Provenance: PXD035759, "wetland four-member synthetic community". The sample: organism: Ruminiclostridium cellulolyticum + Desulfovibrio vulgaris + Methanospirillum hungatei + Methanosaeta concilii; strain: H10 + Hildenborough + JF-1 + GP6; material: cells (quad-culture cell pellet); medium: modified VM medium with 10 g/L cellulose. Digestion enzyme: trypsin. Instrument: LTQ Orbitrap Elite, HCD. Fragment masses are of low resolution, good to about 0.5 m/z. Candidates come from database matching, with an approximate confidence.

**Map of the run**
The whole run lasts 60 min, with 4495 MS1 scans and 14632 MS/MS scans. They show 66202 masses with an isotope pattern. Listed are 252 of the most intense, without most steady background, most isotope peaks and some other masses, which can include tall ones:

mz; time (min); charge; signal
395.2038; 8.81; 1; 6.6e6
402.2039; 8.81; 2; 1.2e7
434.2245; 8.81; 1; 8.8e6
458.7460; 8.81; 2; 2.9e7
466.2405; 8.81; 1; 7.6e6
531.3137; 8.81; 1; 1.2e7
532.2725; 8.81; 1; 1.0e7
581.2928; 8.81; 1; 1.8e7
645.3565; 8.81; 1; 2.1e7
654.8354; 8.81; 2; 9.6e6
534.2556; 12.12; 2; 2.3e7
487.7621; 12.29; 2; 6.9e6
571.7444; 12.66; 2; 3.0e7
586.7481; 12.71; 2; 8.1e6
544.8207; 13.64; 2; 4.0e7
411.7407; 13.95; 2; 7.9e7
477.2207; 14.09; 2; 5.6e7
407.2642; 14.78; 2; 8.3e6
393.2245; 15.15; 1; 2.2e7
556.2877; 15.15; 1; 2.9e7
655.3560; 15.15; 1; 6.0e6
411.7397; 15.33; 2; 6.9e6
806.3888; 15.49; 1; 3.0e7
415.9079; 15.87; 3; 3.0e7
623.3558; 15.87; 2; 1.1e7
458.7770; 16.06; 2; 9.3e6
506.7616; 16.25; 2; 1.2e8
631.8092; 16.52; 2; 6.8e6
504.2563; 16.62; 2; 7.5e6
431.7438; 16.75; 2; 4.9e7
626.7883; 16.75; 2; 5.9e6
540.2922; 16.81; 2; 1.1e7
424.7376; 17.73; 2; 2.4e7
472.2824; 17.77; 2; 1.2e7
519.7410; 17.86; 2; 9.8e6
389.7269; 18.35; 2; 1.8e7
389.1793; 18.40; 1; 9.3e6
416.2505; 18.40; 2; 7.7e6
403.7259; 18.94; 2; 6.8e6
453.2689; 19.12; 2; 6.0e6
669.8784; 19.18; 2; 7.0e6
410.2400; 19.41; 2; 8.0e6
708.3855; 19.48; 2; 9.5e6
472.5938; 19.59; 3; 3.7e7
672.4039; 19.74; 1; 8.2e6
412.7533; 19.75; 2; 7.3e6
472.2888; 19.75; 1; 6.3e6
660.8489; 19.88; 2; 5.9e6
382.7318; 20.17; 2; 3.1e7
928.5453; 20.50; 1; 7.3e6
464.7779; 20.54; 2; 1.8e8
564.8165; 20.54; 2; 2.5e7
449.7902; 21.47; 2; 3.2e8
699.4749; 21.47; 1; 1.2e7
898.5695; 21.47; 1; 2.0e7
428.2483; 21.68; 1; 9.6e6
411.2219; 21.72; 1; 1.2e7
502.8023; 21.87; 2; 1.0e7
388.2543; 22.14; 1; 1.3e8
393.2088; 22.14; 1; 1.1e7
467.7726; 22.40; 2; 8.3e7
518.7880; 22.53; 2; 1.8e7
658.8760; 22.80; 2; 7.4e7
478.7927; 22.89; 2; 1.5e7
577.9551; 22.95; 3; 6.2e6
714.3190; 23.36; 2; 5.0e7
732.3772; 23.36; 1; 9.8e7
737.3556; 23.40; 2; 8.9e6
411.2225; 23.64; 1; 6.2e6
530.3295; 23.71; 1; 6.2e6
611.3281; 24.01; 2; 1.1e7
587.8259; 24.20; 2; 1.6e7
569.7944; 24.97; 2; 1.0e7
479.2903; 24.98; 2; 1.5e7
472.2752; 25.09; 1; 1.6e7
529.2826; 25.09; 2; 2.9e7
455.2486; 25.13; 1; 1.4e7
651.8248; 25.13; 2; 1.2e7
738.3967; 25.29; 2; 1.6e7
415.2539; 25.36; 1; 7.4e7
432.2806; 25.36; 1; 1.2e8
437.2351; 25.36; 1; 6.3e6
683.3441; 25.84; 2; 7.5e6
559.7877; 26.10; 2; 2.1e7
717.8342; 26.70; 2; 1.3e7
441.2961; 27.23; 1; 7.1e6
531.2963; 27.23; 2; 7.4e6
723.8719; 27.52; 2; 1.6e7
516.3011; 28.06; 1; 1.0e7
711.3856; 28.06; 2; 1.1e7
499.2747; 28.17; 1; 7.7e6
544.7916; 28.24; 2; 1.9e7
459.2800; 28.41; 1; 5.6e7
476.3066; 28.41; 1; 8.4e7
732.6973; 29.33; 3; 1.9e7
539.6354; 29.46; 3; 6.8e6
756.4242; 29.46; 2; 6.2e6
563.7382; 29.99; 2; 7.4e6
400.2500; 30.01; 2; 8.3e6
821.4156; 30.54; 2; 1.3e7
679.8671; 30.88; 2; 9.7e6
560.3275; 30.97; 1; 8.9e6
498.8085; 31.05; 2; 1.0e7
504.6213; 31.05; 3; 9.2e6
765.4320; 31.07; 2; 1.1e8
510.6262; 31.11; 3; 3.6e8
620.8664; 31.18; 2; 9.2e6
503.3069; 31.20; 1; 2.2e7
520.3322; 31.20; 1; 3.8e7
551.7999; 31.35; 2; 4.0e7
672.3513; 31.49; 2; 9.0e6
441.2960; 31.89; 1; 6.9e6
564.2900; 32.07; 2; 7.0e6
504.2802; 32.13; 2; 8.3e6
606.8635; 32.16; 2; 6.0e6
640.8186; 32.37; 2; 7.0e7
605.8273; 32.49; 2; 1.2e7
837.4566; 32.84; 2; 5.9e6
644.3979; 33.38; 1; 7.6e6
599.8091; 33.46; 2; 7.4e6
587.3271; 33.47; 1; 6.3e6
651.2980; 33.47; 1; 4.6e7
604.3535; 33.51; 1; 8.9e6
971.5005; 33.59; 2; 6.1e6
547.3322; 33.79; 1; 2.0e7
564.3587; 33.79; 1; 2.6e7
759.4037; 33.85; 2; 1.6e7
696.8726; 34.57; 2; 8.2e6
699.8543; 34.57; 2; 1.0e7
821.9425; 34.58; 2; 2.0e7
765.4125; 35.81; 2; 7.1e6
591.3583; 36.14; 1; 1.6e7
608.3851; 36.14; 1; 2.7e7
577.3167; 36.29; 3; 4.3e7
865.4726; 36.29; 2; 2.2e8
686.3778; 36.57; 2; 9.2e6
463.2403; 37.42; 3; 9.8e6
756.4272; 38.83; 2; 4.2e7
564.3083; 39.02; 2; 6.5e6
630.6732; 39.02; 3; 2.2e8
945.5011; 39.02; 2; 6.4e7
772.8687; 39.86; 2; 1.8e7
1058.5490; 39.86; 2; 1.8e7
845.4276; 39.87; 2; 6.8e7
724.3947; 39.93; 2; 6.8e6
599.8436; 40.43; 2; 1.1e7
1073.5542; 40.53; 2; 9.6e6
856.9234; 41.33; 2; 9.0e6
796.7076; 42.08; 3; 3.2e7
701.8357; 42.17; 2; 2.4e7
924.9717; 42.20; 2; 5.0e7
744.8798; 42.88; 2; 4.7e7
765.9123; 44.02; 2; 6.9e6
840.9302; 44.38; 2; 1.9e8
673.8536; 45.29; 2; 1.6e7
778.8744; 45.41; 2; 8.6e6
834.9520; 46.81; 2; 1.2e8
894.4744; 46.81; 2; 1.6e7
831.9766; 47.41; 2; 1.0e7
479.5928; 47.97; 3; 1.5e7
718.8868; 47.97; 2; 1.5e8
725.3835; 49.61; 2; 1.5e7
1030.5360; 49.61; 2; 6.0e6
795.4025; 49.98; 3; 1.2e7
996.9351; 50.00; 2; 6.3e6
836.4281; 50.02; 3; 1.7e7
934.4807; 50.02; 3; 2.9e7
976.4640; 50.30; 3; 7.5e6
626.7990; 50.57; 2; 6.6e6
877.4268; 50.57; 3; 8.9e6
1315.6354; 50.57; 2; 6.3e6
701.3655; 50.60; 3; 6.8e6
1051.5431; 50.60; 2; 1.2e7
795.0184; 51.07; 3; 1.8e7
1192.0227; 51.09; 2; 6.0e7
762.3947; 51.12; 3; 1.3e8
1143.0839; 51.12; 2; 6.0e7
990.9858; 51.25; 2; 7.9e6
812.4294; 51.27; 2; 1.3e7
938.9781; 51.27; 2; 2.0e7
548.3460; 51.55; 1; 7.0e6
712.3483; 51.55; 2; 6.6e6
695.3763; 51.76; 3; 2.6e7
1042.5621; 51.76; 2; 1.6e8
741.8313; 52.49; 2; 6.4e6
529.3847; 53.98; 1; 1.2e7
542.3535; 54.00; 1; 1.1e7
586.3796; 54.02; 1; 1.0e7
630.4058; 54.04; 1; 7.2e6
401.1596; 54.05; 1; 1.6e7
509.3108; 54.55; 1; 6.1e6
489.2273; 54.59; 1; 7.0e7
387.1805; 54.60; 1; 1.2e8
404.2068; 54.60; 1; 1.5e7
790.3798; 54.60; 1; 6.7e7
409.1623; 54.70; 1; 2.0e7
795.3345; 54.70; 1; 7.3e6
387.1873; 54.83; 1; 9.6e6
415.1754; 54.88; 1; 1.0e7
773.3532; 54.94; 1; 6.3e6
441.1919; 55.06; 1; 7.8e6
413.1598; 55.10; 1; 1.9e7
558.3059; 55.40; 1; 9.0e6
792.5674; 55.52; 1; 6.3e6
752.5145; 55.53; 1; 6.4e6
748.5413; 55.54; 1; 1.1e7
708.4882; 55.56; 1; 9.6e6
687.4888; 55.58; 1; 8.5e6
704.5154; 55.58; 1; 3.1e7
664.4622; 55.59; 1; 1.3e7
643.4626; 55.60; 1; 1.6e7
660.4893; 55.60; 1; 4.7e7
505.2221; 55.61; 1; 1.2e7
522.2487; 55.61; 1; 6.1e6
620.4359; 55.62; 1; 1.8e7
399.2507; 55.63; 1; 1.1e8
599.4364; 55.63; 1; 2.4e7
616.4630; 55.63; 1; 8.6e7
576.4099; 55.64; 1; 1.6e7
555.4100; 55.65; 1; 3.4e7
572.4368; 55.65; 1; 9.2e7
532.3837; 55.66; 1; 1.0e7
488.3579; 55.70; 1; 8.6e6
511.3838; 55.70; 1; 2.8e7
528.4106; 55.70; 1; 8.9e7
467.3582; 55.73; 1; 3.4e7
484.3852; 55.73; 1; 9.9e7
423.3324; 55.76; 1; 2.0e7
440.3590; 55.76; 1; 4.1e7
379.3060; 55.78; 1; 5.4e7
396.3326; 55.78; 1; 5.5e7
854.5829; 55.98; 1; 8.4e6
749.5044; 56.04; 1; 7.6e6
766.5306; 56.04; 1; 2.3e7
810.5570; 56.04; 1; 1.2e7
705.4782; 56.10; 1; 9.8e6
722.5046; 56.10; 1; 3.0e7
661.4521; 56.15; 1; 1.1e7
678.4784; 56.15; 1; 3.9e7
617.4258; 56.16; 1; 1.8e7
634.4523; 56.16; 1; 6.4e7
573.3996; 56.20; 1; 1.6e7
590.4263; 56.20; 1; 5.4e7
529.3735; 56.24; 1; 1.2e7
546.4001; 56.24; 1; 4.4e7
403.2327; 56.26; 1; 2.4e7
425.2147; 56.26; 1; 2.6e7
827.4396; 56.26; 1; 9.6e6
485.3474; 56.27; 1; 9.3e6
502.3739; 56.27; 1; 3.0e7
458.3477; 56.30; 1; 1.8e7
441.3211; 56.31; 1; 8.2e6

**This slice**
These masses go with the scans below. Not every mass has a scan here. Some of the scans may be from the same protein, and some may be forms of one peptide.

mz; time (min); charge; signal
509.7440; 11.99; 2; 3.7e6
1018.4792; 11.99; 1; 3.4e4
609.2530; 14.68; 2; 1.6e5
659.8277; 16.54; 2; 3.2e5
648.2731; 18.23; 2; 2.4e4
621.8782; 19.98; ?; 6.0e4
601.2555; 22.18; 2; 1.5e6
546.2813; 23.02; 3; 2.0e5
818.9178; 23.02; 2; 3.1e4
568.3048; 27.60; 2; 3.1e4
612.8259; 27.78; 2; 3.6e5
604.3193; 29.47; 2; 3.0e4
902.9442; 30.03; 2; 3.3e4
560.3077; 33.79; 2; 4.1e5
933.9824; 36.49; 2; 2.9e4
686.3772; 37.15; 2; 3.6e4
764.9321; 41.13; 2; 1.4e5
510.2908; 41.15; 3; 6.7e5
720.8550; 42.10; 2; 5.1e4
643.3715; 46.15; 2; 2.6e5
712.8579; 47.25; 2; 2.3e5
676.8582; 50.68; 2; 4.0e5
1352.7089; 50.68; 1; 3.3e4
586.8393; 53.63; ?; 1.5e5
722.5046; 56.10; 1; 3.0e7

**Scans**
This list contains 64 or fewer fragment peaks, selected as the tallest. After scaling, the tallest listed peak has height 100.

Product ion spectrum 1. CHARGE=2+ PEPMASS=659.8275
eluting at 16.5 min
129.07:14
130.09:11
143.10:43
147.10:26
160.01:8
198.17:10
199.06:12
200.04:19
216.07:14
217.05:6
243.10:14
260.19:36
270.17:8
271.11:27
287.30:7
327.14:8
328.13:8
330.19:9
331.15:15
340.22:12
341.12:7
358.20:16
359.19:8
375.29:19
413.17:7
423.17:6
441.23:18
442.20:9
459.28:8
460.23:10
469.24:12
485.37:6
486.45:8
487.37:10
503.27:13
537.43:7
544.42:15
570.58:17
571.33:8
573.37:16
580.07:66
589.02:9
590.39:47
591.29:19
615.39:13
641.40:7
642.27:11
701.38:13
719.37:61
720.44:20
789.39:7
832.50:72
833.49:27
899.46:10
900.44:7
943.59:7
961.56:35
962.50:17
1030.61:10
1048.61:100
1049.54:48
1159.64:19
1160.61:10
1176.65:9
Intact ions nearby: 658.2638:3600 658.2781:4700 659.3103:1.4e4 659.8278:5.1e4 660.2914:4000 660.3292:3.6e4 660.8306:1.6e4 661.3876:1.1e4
Candidate: AAQSELESQDIK
Match confidence: 99%
From: non-specific serine/threonine protein kinase (Ccel_1535, B8I261)
Matched peaks: 147.10 is y1, 260.19 is y2, 375.29 is y3, 503.27 is y4, 590.39 is y5, 719.37 is y6, 832.50 is y7, 961.56 is y8, 1048.61 is y9, 1176.65 is y10, 589.02 is y10(2+), 143.10 is b2, 271.11 is b3, 358.20 is b4, 487.37 is b5, 129.07 is y1-18, 485.37 is y4-18, 573.37 is y5-17, 943.59 is y8-18, 340.22 is b4-18, 469.24 is b5-18, 330.19 is a4, 459.28 is a5, 243.10 is a3 or y2-17, 701.38 is y6-18 or a7, 591.29 is y5 iso1, 720.44 is y6 iso1, 833.49 is y7 iso1, 962.50 is y8 iso1, 1049.54 is y9 iso1

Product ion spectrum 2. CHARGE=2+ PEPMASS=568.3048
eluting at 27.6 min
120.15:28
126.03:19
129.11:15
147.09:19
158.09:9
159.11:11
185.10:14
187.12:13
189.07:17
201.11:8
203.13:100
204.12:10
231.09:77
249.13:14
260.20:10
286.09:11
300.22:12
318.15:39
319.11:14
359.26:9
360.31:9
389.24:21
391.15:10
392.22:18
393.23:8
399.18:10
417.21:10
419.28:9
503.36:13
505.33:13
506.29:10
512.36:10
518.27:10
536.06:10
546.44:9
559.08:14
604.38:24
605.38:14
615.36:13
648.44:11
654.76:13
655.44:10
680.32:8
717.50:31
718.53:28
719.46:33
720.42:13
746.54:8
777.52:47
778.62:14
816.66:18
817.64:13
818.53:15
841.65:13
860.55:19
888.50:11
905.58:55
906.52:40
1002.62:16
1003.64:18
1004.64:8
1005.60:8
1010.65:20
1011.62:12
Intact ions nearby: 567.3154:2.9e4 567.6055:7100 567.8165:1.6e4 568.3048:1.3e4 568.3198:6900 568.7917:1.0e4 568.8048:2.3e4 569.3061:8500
Candidate: TESVAM[Oxidation]QLLK
Match confidence: 99%
From: non-specific serine/threonine protein kinase (Ccel_1535, B8I261)
Matched peaks: 147.09 is y1, 260.20 is y2, 648.44 is y5, 719.46 is y6, 360.31 is y6(2+), 818.53 is y7, 905.58 is y8, 231.09 is b2, 318.15 is b3, 417.21 is b4, 129.11 is y1-18, 888.50 is y8-17, 300.22 is b3-18, 399.18 is b4-18, 203.13 is a2, 389.24 is a4, 720.42 is y6 iso1, 906.52 is y8 iso1

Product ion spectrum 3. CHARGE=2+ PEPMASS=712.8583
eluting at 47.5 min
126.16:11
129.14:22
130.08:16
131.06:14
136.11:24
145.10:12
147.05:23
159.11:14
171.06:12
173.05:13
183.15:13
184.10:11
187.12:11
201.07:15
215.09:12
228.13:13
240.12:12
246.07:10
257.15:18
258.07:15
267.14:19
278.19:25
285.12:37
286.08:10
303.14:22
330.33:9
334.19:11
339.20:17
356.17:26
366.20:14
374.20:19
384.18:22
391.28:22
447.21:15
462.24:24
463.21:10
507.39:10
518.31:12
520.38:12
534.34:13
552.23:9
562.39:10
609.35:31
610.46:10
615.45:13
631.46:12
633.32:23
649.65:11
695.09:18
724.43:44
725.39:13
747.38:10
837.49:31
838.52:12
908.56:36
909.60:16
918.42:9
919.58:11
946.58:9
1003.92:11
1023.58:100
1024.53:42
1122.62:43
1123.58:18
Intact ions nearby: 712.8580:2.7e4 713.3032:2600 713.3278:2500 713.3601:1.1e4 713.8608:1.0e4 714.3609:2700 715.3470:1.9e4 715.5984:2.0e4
Candidate: GSGTVDAIDFALMK
Match confidence: 99%
From: cellulase (Ccel_1648, B8I2K6)
Matched peaks: 147.05 is y1, 278.19 is y2, 391.28 is y3, 462.24 is y4, 609.35 is y5, 724.43 is y6, 837.49 is y7, 908.56 is y8, 1023.58 is y9, 1122.62 is y10, 145.10 is b2, 303.14 is b4, 129.14 is y1-18, 285.12 is b4-18, 384.18 is b5-18, 374.20 is a5 or y3-17, 463.21 is y4 iso1, 610.46 is y5 iso1, 725.39 is y6 iso1, 838.52 is y7 iso1, 909.60 is y8 iso1, 1024.53 is y9 iso1, 1123.58 is y10 iso1

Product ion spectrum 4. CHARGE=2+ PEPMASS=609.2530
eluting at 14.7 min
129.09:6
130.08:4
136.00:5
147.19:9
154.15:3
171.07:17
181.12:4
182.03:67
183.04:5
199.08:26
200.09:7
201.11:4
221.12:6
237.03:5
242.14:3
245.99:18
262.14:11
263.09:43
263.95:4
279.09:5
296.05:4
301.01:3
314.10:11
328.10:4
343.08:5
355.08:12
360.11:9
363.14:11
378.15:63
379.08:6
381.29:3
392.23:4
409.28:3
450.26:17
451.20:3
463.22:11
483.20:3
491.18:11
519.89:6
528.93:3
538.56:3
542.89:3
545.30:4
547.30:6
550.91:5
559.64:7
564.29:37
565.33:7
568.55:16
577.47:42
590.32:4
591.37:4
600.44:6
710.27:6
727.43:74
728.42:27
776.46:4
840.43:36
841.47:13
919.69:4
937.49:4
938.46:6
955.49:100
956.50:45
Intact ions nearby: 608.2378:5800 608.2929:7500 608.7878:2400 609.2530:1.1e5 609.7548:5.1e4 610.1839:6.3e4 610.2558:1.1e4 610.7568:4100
Candidate: DM[Oxidation]DLYNSTDK
Match confidence: 99%
From: Uncharacterized protein (Ccel_3182, B8I0E6)
Matched peaks: 147.19 is y1, 262.14 is y2, 363.14 is y3, 450.26 is y4, 564.29 is y5, 727.43 is y6, 840.43 is y7, 955.49 is y8, 263.09 is b2, 378.15 is b3, 491.18 is b4, 129.09 is y1-18, 547.30 is y5-17, 710.27 is y6-17, 937.49 is y8-18, 360.11 is b3-18, 463.22 is a4, 379.08 is b3 iso1, 451.20 is y4 iso1, 565.33 is y5 iso1, 728.42 is y6 iso1, 841.47 is y7 iso1

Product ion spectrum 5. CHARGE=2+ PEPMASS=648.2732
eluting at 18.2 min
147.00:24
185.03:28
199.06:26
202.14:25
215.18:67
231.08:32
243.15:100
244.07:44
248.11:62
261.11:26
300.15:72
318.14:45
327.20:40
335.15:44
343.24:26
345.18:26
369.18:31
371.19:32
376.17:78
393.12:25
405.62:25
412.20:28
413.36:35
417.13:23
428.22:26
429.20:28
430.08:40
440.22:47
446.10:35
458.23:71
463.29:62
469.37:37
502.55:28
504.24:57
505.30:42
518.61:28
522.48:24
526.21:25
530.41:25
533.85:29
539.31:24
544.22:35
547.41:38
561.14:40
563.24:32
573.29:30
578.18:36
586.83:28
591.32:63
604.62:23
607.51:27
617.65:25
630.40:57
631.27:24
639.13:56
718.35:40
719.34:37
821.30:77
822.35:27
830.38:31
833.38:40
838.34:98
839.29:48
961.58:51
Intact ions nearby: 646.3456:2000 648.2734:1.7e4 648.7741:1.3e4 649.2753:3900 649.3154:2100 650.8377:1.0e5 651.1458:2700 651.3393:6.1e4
Candidate: IEGASPYDQSND
Match confidence: 99%
From: cellulase (Ccel_1648, B8I2K6)
Matched peaks: 248.11 is y2, 335.15 is y3, 463.29 is y4, 578.18 is y5, 838.34 is y7, 243.15 is b2, 300.15 is b3, 371.19 is b4, 458.23 is b5, 718.35 is b7, 833.38 is b8, 961.58 is b9, 440.22 is b5-18, 215.18 is a2, 343.24 is a4, 639.13 is precursor-18(2+), 839.29 is y7 iso1

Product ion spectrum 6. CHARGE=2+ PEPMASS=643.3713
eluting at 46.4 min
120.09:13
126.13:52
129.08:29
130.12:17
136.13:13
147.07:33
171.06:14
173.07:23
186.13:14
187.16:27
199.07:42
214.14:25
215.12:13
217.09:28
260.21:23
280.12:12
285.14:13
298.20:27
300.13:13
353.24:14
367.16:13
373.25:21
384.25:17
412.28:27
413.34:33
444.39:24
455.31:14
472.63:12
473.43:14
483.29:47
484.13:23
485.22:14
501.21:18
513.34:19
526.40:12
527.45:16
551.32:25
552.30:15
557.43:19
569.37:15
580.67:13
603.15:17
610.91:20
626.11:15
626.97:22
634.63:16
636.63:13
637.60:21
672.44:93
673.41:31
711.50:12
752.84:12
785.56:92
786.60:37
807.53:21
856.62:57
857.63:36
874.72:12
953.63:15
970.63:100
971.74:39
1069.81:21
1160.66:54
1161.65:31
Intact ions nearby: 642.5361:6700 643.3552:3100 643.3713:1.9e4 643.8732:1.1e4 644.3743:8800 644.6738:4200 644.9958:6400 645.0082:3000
Candidate: ESVNAIDLALLK
Match confidence: 99%
From: cellulase (Ccel_1648, B8I2K6)
Matched peaks: 147.07 is y1, 260.21 is y2, 373.25 is y3, 444.39 is y4, 557.43 is y5, 672.44 is y6, 785.56 is y7, 856.62 is y8, 970.63 is y9, 1069.81 is y10, 217.09 is b2, 501.21 is b5, 129.08 is y1-18, 953.63 is y9-17, 199.07 is b2-18, 298.20 is b3-18, 412.28 is b4-18, 483.29 is b5-18, 634.63 is precursor-18(2+), 673.41 is y6 iso1, 786.60 is y7 iso1, 857.63 is y8 iso1, 971.74 is y9 iso1

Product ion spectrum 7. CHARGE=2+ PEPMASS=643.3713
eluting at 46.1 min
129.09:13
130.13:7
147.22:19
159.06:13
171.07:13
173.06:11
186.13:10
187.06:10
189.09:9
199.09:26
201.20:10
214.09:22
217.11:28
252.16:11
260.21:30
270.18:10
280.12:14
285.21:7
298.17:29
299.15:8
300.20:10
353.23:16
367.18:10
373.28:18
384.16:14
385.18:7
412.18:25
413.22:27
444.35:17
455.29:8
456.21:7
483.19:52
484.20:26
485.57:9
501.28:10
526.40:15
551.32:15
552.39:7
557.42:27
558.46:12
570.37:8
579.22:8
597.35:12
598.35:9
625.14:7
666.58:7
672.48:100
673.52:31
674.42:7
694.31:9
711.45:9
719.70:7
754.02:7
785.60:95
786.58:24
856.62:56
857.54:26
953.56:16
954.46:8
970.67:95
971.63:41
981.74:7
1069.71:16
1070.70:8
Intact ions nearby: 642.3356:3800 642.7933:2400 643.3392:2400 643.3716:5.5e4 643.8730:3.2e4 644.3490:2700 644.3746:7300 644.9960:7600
Same precursor as scan 6 and at about the same time. Recurring here: scan 6's y3, y4, y5, y6, y7, y8, y9 and y10.
Candidate: ESVNAIDLALLK
Match confidence: 99%
From: cellulase (Ccel_1648, B8I2K6)
Matched peaks: 147.22 is y1, 260.21 is y2, 373.28 is y3, 444.35 is y4, 557.42 is y5, 672.48 is y6, 785.60 is y7, 856.62 is y8, 970.67 is y9, 1069.71 is y10, 217.11 is b2, 501.28 is b5, 129.09 is y1-18, 953.56 is y9-17, 199.09 is b2-18, 298.17 is b3-18, 412.18 is b4-18, 413.22 is b4-17, 483.19 is b5-18, 597.35 is b6-17, 711.45 is b7-18, 189.09 is a2, 558.46 is y5 iso1, 673.52 is y6 iso1, 786.58 is y7 iso1, 857.54 is y8 iso1, 954.46 is y9-17 iso1, 971.63 is y9 iso1, 1070.70 is y10 iso1

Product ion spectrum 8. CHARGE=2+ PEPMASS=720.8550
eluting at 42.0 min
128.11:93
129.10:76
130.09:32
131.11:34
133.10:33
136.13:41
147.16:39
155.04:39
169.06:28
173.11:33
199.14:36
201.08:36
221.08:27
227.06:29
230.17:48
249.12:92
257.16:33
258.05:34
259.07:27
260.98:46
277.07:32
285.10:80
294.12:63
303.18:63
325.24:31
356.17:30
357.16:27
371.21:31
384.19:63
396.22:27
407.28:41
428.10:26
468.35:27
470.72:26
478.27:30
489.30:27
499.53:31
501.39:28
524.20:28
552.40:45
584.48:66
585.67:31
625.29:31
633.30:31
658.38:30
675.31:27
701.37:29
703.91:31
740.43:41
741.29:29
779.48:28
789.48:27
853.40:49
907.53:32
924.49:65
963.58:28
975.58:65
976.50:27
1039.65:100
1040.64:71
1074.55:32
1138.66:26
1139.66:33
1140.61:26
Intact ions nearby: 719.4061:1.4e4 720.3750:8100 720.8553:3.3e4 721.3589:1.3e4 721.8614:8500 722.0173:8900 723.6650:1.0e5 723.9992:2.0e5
Against scan 3, the neutral mass is about 15.99 Da heavier. The peaks in common include scan 3's b4 and y1. Shifted by that mass: that scan's y2 to 294.12, y3 to 407.28, y4 to 478.27, y5 to 625.29, y6 to 740.43.
Candidate: GSGTVDAIDFALM[Oxidation]K
Match confidence: 99%
From: cellulase (Ccel_1648, B8I2K6)
Matched peaks: 147.16 is y1, 294.12 is y2, 407.28 is y3, 478.27 is y4, 625.29 is y5, 740.43 is y6, 853.40 is y7, 924.49 is y8, 1039.65 is y9, 1138.66 is y10, 303.18 is b4, 701.37 is b8, 963.58 is b10, 384.19 is b5-18, 489.30 is a6, 1040.64 is y9 iso1

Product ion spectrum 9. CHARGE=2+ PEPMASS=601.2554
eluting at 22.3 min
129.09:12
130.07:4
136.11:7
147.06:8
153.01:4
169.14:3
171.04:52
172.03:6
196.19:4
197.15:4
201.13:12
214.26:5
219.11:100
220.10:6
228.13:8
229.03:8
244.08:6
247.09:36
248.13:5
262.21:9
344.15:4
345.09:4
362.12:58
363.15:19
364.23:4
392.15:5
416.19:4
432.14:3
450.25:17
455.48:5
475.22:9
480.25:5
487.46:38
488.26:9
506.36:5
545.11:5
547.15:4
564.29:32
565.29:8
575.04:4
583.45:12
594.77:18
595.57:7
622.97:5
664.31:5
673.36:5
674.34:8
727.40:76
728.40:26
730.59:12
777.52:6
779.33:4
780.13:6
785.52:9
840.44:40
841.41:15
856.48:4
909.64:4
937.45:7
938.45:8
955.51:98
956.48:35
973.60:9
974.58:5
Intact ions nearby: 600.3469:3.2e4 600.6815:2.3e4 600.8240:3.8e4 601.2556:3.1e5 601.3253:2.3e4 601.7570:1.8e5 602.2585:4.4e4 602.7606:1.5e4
Compared with scan 4, the neutral mass is about 16.00 Da lighter. Shared peaks include scan 4's y1, y2, y4, y5, y6, y7 and y8. Moved by the same mass: that scan's b2 to 247.09, b3 to 362.12, b4 to 475.22.
Candidate: DMDLYNSTDK
Match confidence: 99%
From: Uncharacterized protein (Ccel_3182, B8I0E6)
Matched peaks: 147.06 is y1, 262.21 is y2, 450.25 is y4, 564.29 is y5, 727.40 is y6, 840.44 is y7, 955.51 is y8, 247.09 is b2, 362.12 is b3, 475.22 is b4, 129.09 is y1-18, 244.08 is y2-18, 432.14 is y4-18, 937.45 is y8-18, 938.45 is y8-17, 344.15 is b3-18, 219.11 is a2, 136.11 is imm. Y, 565.29 is y5 iso1, 728.40 is y6 iso1, 841.41 is y7 iso1, 956.48 is y8 iso1

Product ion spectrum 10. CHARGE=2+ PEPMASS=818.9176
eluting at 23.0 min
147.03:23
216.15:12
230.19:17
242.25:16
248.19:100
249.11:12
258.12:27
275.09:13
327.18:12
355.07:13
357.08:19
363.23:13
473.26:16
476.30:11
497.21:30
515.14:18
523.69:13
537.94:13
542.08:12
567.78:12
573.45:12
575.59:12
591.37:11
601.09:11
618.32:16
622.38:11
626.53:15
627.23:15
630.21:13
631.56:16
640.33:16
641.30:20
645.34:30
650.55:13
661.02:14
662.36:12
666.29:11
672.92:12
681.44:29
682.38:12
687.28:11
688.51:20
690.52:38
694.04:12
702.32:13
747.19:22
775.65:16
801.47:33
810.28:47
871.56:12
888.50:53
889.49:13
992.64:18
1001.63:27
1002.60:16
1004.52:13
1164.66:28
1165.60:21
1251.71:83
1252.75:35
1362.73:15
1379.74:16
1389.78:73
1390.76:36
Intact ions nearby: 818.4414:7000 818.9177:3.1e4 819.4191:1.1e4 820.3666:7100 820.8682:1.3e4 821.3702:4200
Candidate: SGLQSYISRPNADTK
Match confidence: 99%
From: Uncharacterized protein (Ccel_3182, B8I0E6)
Matched peaks: 147.03 is y1, 248.19 is y2, 363.23 is y3, 645.34 is y6, 801.47 is y7, 888.50 is y8, 1001.63 is y9, 1164.66 is y10, 1251.71 is y11, 626.53 is y11(2+), 1379.74 is y12, 690.52 is y12(2+), 747.19 is y13(2+), 775.65 is y14(2+), 258.12 is b3, 473.26 is b5, 992.64 is b9, 1389.78 is b13, 1362.73 is y12-17, 618.32 is b6-18, 230.19 is a3 or y2-18, 810.28 is precursor-18(2+), 889.49 is y8 iso1, 1002.60 is y9 iso1, 1165.60 is y10 iso1, 1252.75 is y11 iso1, 1390.76 is b13 iso1

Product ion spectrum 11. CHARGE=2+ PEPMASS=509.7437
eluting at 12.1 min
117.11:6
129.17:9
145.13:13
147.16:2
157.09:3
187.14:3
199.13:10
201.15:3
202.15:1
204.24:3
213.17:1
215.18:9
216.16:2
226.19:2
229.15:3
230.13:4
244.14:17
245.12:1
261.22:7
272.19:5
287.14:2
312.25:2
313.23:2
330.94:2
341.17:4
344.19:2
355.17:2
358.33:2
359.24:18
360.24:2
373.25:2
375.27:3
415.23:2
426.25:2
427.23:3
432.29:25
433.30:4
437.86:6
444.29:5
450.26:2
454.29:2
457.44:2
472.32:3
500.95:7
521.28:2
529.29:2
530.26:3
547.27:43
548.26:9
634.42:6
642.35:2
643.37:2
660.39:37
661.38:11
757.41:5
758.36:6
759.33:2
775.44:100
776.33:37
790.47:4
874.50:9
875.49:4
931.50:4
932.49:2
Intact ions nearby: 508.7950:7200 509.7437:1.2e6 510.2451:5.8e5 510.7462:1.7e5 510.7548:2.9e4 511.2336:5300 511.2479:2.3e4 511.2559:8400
Candidate: SGVDLDGNGGK
Match confidence: 99%
From: Uncharacterized protein (Ccel_3182, B8I0E6)
Matched peaks: 147.16 is y1, 204.24 is y2, 261.22 is y3, 375.27 is y4, 432.29 is y5, 547.27 is y6, 660.39 is y7, 775.44 is y8, 874.50 is y9, 437.86 is y9(2+), 931.50 is y10, 145.13 is b2, 244.14 is b3, 359.24 is b4, 472.32 is b5, 129.17 is y1-18, 187.14 is y2-17, 358.33 is y4-17, 415.23 is y5-17, 530.26 is y6-17, 757.41 is y8-18, 226.19 is b3-18, 341.17 is b4-18, 454.29 is b5-18, 117.11 is a2, 444.29 is a5, 500.95 is precursor-18(2+), 360.24 is b4 iso1, 433.30 is y5 iso1, 548.26 is y6 iso1, 661.38 is y7 iso1, 776.33 is y8 iso1, 875.49 is y9 iso1, 932.49 is y10 iso1

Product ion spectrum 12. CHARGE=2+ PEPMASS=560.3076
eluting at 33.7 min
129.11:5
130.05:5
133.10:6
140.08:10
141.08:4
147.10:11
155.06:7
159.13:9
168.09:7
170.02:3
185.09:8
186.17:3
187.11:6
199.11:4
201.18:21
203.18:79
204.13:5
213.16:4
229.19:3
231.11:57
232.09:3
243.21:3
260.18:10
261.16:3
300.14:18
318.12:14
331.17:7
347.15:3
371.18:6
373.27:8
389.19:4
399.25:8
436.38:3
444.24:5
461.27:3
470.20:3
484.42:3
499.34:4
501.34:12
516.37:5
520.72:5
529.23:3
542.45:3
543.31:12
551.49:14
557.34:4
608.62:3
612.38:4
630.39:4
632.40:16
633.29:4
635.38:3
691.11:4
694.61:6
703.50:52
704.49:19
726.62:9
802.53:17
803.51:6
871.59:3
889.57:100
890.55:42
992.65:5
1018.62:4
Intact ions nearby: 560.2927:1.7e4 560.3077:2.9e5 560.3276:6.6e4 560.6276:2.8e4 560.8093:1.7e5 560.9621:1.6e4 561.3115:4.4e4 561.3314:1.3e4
Compared with scan 2, this peptide measures about 15.99 Da lighter. Shared peaks include that scan's b2, b3, y1 and y2. Moved by the same mass: that scan's y5 to 632.40, y6 to 703.50, y7 to 802.53, y8 to 889.57.
Candidate: TESVAMQLLK
Match confidence: 99%
From: non-specific serine/threonine protein kinase (Ccel_1535, B8I261)
Matched peaks: 147.10 is y1, 260.18 is y2, 373.27 is y3, 501.34 is y4, 632.40 is y5, 703.50 is y6, 802.53 is y7, 889.57 is y8, 1018.62 is y9, 231.11 is b2, 318.12 is b3, 129.11 is y1-18, 130.05 is y1-17, 243.21 is y2-17, 484.42 is y4-17, 871.59 is y8-18, 213.16 is b2-18, 300.14 is b3-18, 399.25 is b4-18, 470.20 is b5-18, 203.18 is a2, 389.19 is a4, 551.49 is precursor-18(2+), 633.29 is y5 iso1, 704.49 is y6 iso1, 803.51 is y7 iso1, 890.55 is y8 iso1

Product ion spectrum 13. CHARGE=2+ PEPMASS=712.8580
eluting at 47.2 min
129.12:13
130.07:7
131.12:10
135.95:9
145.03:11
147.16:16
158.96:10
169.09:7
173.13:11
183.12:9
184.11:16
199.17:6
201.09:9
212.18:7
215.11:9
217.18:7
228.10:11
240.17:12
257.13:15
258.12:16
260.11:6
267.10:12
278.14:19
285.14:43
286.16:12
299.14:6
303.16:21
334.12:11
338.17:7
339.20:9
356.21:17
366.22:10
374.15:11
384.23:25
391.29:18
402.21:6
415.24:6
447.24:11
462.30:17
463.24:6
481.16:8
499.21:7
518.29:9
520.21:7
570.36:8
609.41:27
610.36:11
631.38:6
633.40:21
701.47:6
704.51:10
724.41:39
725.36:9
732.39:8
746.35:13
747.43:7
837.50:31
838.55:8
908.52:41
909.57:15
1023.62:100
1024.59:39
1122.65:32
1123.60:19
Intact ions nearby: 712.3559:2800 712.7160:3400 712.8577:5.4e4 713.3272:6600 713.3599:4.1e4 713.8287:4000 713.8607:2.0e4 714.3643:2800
The same precursor as scan 3 and at about the same time. Recurring here: scan 3's y3, y4, y5, y6, y7, y8, y9 and y10.
Candidate: GSGTVDAIDFALMK
Match confidence: 99%
From: cellulase (Ccel_1648, B8I2K6)
Matched peaks: 147.16 is y1, 278.14 is y2, 391.29 is y3, 462.30 is y4, 609.41 is y5, 724.41 is y6, 837.50 is y7, 908.52 is y8, 1023.62 is y9, 1122.65 is y10, 145.03 is b2, 303.16 is b4, 402.21 is b5, 701.47 is b8, 129.12 is y1-18, 260.11 is y2-18, 184.11 is b3-18, 285.14 is b4-18, 384.23 is b5-18, 499.21 is b6-18, 570.36 is b7-18, 463.24 is y4 iso1, 610.36 is y5 iso1, 725.36 is y6 iso1, 838.55 is y7 iso1, 909.57 is y8 iso1, 1024.59 is y9 iso1, 1123.60 is y10 iso1

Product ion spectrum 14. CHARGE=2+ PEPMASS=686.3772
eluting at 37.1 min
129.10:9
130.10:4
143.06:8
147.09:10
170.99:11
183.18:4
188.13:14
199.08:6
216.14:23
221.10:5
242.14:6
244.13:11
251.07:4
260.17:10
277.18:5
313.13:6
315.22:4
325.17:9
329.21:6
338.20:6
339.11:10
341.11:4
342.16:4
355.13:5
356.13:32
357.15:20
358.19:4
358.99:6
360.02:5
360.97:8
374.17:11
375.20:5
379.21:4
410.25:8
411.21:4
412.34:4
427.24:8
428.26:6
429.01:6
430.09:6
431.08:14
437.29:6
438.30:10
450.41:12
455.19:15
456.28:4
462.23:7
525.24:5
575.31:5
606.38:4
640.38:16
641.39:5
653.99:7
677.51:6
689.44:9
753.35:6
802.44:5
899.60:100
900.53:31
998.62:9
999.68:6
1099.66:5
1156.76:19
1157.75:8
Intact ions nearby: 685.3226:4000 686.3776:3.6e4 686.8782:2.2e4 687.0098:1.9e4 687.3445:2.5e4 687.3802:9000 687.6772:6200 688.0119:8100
Candidate: NTGTVPINLSDIK
Match confidence: 99%
From: cellulase (Ccel_1648, B8I2K6)
Matched peaks: 147.09 is y1, 260.17 is y2, 462.23 is y4, 575.31 is y5, 689.44 is y6, 802.44 is y7, 899.60 is y8, 450.41 is y8(2+), 998.62 is y9, 1099.66 is y10, 1156.76 is y11, 216.14 is b2, 374.17 is b4, 129.10 is y1-18, 242.14 is y2-18, 199.08 is b2-17, 356.13 is b4-18, 455.19 is b5-18, 188.13 is a2, 677.51 is precursor-18(2+), 900.53 is y8 iso1, 999.68 is y9 iso1, 1157.75 is y11 iso1

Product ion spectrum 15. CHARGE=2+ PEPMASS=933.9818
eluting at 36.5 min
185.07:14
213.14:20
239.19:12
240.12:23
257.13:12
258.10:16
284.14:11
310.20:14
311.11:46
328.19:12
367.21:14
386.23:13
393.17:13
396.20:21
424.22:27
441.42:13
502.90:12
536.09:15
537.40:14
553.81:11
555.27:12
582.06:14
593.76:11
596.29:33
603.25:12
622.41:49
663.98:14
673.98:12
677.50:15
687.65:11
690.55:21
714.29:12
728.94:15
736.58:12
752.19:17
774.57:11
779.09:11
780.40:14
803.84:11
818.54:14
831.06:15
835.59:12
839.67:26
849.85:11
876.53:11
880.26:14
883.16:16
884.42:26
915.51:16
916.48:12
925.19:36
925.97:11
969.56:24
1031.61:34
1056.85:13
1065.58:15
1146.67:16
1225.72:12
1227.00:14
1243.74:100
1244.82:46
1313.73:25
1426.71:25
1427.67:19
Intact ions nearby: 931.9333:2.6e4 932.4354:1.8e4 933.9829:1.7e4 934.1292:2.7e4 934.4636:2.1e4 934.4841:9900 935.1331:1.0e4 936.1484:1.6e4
Candidate: QQAIIETNPYITQYGK
Match confidence: 90%
From: Flagellar hook-associated protein 1 (Ccel_0094, B8I4C8)
Matched peaks: 367.21 is y3, 596.29 is y5, 969.56 is y8, 1313.73 is y11, 1426.71 is y12, 257.13 is b2, 328.19 is b3, 441.42 is b4, 1065.58 is y9-18, 239.19 is b2-18, 240.12 is b2-17, 310.20 is b3-18, 311.11 is b3-17, 424.22 is b4-17, 537.40 is b5-17, 925.19 is precursor-18(2+), 1427.67 is y12 iso1

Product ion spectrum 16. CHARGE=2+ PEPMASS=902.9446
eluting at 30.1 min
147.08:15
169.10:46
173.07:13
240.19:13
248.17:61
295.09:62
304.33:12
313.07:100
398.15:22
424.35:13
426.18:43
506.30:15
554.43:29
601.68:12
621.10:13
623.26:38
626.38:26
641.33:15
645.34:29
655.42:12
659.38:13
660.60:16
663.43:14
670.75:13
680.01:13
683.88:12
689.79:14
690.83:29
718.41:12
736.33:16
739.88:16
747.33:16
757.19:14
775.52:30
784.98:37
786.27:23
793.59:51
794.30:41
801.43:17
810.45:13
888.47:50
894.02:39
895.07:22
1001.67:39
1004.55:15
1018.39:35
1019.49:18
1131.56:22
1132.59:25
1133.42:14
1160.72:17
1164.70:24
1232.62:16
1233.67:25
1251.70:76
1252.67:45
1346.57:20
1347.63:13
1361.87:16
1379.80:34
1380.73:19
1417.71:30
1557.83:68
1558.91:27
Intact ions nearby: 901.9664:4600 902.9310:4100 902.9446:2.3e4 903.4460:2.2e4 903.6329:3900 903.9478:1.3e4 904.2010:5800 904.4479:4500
Against scan 10, this peptide measures about 168.05 Da heavier. The peaks in common include that scan's y8, y9, y10, y11, y11(2+), y12, y13(2+) and y14(2+). Shifted by that mass: that scan's b3 to 426.18 (b5 here), b5 to 641.33 (b7 here), b9 to 1160.72 (b11 here), b13 to 1557.83 (b15 here).
Candidate: AD[Dehydrated]SGLQSYISRPNADTK
Match confidence: 85%
Next best: anything else (15%)
From: Uncharacterized protein (Ccel_3182, B8I0E6)
Matched peaks: 147.08 is y1, 248.17 is y2, 645.34 is y6, 801.43 is y7, 888.47 is y8, 1001.67 is y9, 1164.70 is y10, 1251.70 is y11, 626.38 is y11(2+), 1379.80 is y12, 747.33 is y13(2+), 775.52 is y14(2+), 169.10 is b2, 313.07 is b4, 426.18 is b5, 554.43 is b6, 641.33 is b7, 1004.55 is b10, 1160.72 is b11, 1557.83 is b15, 1233.67 is y11-18, 295.09 is b4-18, 623.26 is b7-18, 786.27 is b8-18, 398.15 is a5, 1132.59 is a11, 894.02 is precursor-18(2+), 1252.67 is y11 iso1, 1380.73 is y12 iso1, 1558.91 is b15 iso1

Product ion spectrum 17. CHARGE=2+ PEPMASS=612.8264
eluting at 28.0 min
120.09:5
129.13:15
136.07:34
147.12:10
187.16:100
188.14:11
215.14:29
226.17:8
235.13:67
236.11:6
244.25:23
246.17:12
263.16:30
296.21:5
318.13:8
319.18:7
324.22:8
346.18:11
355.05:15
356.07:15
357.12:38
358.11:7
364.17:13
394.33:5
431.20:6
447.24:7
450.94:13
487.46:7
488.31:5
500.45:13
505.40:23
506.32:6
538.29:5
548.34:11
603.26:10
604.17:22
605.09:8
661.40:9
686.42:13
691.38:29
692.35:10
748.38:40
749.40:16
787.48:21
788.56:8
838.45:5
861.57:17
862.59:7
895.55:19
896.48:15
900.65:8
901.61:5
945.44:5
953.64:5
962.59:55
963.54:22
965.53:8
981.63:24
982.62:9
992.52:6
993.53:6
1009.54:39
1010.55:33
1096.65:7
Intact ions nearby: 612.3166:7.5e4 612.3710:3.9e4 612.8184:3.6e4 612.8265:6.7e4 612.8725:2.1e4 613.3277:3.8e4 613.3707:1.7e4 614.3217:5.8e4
Candidate: YVTISLTENGK
Match confidence: 99%
From: Transcriptional regulator, MarR family (Ccel_1609, B8I2G8)
Matched peaks: 147.12 is y1, 318.13 is y3, 447.24 is y4, 548.34 is y5, 661.40 is y6, 748.38 is y7, 861.57 is y8, 431.20 is y8(2+), 962.59 is y9, 263.16 is b2, 364.17 is b3, 129.13 is y1-18, 187.16 is y2-17, 945.44 is y9-17, 246.17 is b2-17, 346.18 is b3-18, 235.13 is a2, 604.17 is precursor-18(2+), 749.40 is y7 iso1, 862.59 is y8 iso1, 963.54 is y9 iso1

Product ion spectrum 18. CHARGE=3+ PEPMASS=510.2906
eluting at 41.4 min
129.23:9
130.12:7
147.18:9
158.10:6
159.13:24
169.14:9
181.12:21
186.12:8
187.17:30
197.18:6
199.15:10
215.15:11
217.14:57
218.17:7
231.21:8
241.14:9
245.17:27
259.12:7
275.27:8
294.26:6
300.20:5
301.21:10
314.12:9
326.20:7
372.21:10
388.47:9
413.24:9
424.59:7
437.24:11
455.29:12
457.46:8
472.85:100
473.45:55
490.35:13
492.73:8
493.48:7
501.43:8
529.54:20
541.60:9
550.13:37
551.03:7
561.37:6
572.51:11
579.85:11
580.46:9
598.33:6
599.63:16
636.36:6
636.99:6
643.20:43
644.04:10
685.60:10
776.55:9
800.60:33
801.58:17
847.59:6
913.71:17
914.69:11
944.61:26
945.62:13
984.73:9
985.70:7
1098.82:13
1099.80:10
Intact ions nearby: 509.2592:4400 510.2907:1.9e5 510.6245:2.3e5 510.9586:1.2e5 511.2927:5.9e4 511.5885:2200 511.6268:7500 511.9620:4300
Candidate: DESVNAIDLALLKK
Match confidence: 99%
From: cellulase (Ccel_1648, B8I2K6)
Matched peaks: 147.18 is y1, 275.27 is y2, 388.47 is y3, 501.43 is y4, 572.51 is y5, 685.60 is y6, 800.60 is y7, 913.71 is y8, 457.46 is y8(2+), 984.73 is y9, 1098.82 is y10, 550.13 is y10(2+), 599.63 is y11(2+), 643.20 is y12(2+), 245.17 is b2, 129.23 is y1-18, 314.12 is b3-18, 413.24 is b4-18, 598.33 is b6-18, 217.14 is a2, 801.58 is y7 iso1, 914.69 is y8 iso1, 985.70 is y9 iso1, 1099.80 is y10 iso1

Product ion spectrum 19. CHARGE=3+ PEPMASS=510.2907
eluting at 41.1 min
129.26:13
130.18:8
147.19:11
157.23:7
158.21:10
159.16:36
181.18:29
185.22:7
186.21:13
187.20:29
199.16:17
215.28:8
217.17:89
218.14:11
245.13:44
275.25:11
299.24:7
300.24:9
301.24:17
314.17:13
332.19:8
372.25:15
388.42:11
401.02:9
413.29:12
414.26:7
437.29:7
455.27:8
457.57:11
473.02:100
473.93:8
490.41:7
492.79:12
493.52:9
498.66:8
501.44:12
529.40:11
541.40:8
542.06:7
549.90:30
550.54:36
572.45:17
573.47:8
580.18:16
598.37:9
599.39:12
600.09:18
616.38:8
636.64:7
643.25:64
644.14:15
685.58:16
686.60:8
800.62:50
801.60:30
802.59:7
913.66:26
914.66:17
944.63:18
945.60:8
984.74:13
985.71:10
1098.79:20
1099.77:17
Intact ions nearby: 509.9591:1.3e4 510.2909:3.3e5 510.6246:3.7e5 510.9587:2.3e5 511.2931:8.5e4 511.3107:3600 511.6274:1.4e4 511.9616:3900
The same precursor as scan 18 and at about the same time. Recurring here: scan 18's y6, y7, y8, y8(2+), y9, y10, y10(2+) and y12(2+).
Candidate: DESVNAIDLALLKK
Match confidence: 99%
From: cellulase (Ccel_1648, B8I2K6)
Matched peaks: 147.19 is y1, 275.25 is y2, 388.42 is y3, 501.44 is y4, 572.45 is y5, 685.58 is y6, 800.62 is y7, 401.02 is y7(2+), 913.66 is y8, 457.57 is y8(2+), 984.74 is y9, 492.79 is y9(2+), 1098.79 is y10, 549.90 is y10(2+), 643.25 is y12(2+), 245.13 is b2, 332.19 is b3, 616.38 is b6, 314.17 is b3-18, 413.29 is b4-18, 598.37 is b6-18, 217.17 is a2, 599.39 is y11(2+) or b6-17, 573.47 is y5 iso1, 686.60 is y6 iso1, 801.60 is y7 iso1, 914.66 is y8 iso1, 985.71 is y9 iso1, 1099.77 is y10 iso1

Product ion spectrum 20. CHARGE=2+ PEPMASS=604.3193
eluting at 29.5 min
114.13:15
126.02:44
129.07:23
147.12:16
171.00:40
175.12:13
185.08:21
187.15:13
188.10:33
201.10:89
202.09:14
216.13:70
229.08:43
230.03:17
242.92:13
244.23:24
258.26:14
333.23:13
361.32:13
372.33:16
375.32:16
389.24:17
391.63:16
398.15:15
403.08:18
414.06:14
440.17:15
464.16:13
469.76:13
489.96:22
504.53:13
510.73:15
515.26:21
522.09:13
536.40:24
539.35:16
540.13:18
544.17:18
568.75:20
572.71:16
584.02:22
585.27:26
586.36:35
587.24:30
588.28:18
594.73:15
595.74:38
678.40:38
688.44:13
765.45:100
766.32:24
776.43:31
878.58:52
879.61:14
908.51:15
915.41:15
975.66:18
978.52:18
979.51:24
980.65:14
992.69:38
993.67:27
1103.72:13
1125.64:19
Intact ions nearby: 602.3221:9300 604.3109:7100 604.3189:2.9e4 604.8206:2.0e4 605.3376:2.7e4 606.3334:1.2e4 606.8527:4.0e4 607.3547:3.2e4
Candidate: NTNLSAAFIEK
Match confidence: 99%
From: cellulase (Ccel_1648, B8I2K6)
Matched peaks: 147.12 is y1, 389.24 is y3, 536.40 is y4, 678.40 is y6, 765.45 is y7, 878.58 is y8, 992.69 is y9, 216.13 is b2, 129.07 is y1-18, 915.41 is b9-17, 188.10 is a2, 595.74 is precursor-18(2+), 766.32 is y7 iso1, 879.61 is y8 iso1, 993.67 is y9 iso1

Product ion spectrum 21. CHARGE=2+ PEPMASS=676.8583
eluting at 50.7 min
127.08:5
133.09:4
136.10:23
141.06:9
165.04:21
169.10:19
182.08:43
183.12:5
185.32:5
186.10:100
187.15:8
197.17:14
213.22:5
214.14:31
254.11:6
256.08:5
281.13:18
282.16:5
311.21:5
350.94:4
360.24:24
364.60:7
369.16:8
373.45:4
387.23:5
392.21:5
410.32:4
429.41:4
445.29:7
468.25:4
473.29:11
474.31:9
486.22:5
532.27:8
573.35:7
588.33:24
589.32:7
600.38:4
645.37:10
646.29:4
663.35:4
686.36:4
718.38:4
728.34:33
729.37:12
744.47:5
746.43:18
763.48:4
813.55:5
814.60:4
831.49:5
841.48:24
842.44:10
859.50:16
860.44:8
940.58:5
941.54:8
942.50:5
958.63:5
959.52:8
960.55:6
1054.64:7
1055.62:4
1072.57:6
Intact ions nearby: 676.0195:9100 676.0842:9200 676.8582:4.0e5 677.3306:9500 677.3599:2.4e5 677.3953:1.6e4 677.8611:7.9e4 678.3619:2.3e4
Candidate: NVPVYLDGTLVY
Match confidence: 99%
From: cellulase (Ccel_1648, B8I2K6)
Matched peaks: 182.08 is y1, 281.13 is y2, 214.14 is b2, 311.21 is b3, 410.32 is b4, 573.35 is b5, 686.36 is b6, 959.52 is b9, 1072.57 is b10, 165.04 is y1-17, 197.17 is b2-17, 392.21 is b4-18, 841.48 is b8-17, 941.54 is b9-18, 1054.64 is b10-18, 186.10 is a2, 136.10 is imm. Y, 842.44 is b8-17 iso1, 960.55 is b9 iso1

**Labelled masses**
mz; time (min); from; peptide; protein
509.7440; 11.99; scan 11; SGVDLDGNGGK; Uncharacterized protein (B8I0E6)
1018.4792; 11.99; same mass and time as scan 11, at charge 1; SGVDLDGNGGK; Uncharacterized protein (B8I0E6)
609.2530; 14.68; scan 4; DM[Oxidation]DLYNSTDK; Uncharacterized protein (B8I0E6)
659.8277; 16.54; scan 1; AAQSELESQDIK; non-specific serine/threonine protein kinase (B8I261)
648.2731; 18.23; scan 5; IEGASPYDQSND; cellulase (B8I2K6)
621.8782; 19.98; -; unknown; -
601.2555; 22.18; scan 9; DMDLYNSTDK; Uncharacterized protein (B8I0E6)
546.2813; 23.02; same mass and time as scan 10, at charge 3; SGLQSYISRPNADTK; Uncharacterized protein (B8I0E6)
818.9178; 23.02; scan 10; SGLQSYISRPNADTK; Uncharacterized protein (B8I0E6)
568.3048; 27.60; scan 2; TESVAM[Oxidation]QLLK; non-specific serine/threonine protein kinase (B8I261)
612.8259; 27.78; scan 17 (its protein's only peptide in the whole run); YVTISLTENGK; Transcriptional regulator, MarR family (B8I2G8) (rests on one peptide)
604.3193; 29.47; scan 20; NTNLSAAFIEK; cellulase (B8I2K6)
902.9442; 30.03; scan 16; AD[Dehydrated]SGLQSYISRPNADTK; Uncharacterized protein (B8I0E6)
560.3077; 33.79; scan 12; TESVAMQLLK; non-specific serine/threonine protein kinase (B8I261)
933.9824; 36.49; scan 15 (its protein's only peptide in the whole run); QQAIIETNPYITQYGK; Flagellar hook-associated protein 1 (B8I4C8) (rests on one peptide)
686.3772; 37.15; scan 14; NTGTVPINLSDIK; cellulase (B8I2K6)
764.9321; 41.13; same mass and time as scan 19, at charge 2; DESVNAIDLALLKK; cellulase (B8I2K6)
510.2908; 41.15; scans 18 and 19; DESVNAIDLALLKK; cellulase (B8I2K6)
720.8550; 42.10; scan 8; GSGTVDAIDFALM[Oxidation]K; cellulase (B8I2K6)
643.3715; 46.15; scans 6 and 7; ESVNAIDLALLK; cellulase (B8I2K6)
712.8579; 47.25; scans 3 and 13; GSGTVDAIDFALMK; cellulase (B8I2K6)
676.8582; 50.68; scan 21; NVPVYLDGTLVY; cellulase (B8I2K6)
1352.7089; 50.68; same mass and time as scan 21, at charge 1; NVPVYLDGTLVY; cellulase (B8I2K6)
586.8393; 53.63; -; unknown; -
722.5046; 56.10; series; likely an ethoxylated polymer, in a series with steps of C2H4O; -

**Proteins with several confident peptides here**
- Scans 1, 2 and 12: 2 peptides of non-specific serine/threonine protein kinase (Ccel_1535, B8I261). These scans cover residues 443-454 and 509-518 of its 627 residues.
- Scans 3, 5, 6, 7, 8, 13, 14, 18, 19, 20 and 21: 7 peptides of cellulase (Ccel_1648, B8I2K6). These scans cover residues 99-109, 700-711, 758-770, 839-850, 892-905 and 927-940 of its 949 residues.
- Scans 4, 9, 10, 11 and 16: 4 peptides of Uncharacterized protein (Ccel_3182, B8I0E6). These scans cover residues 31-47, 78-87 and 206-216 of its 236 residues.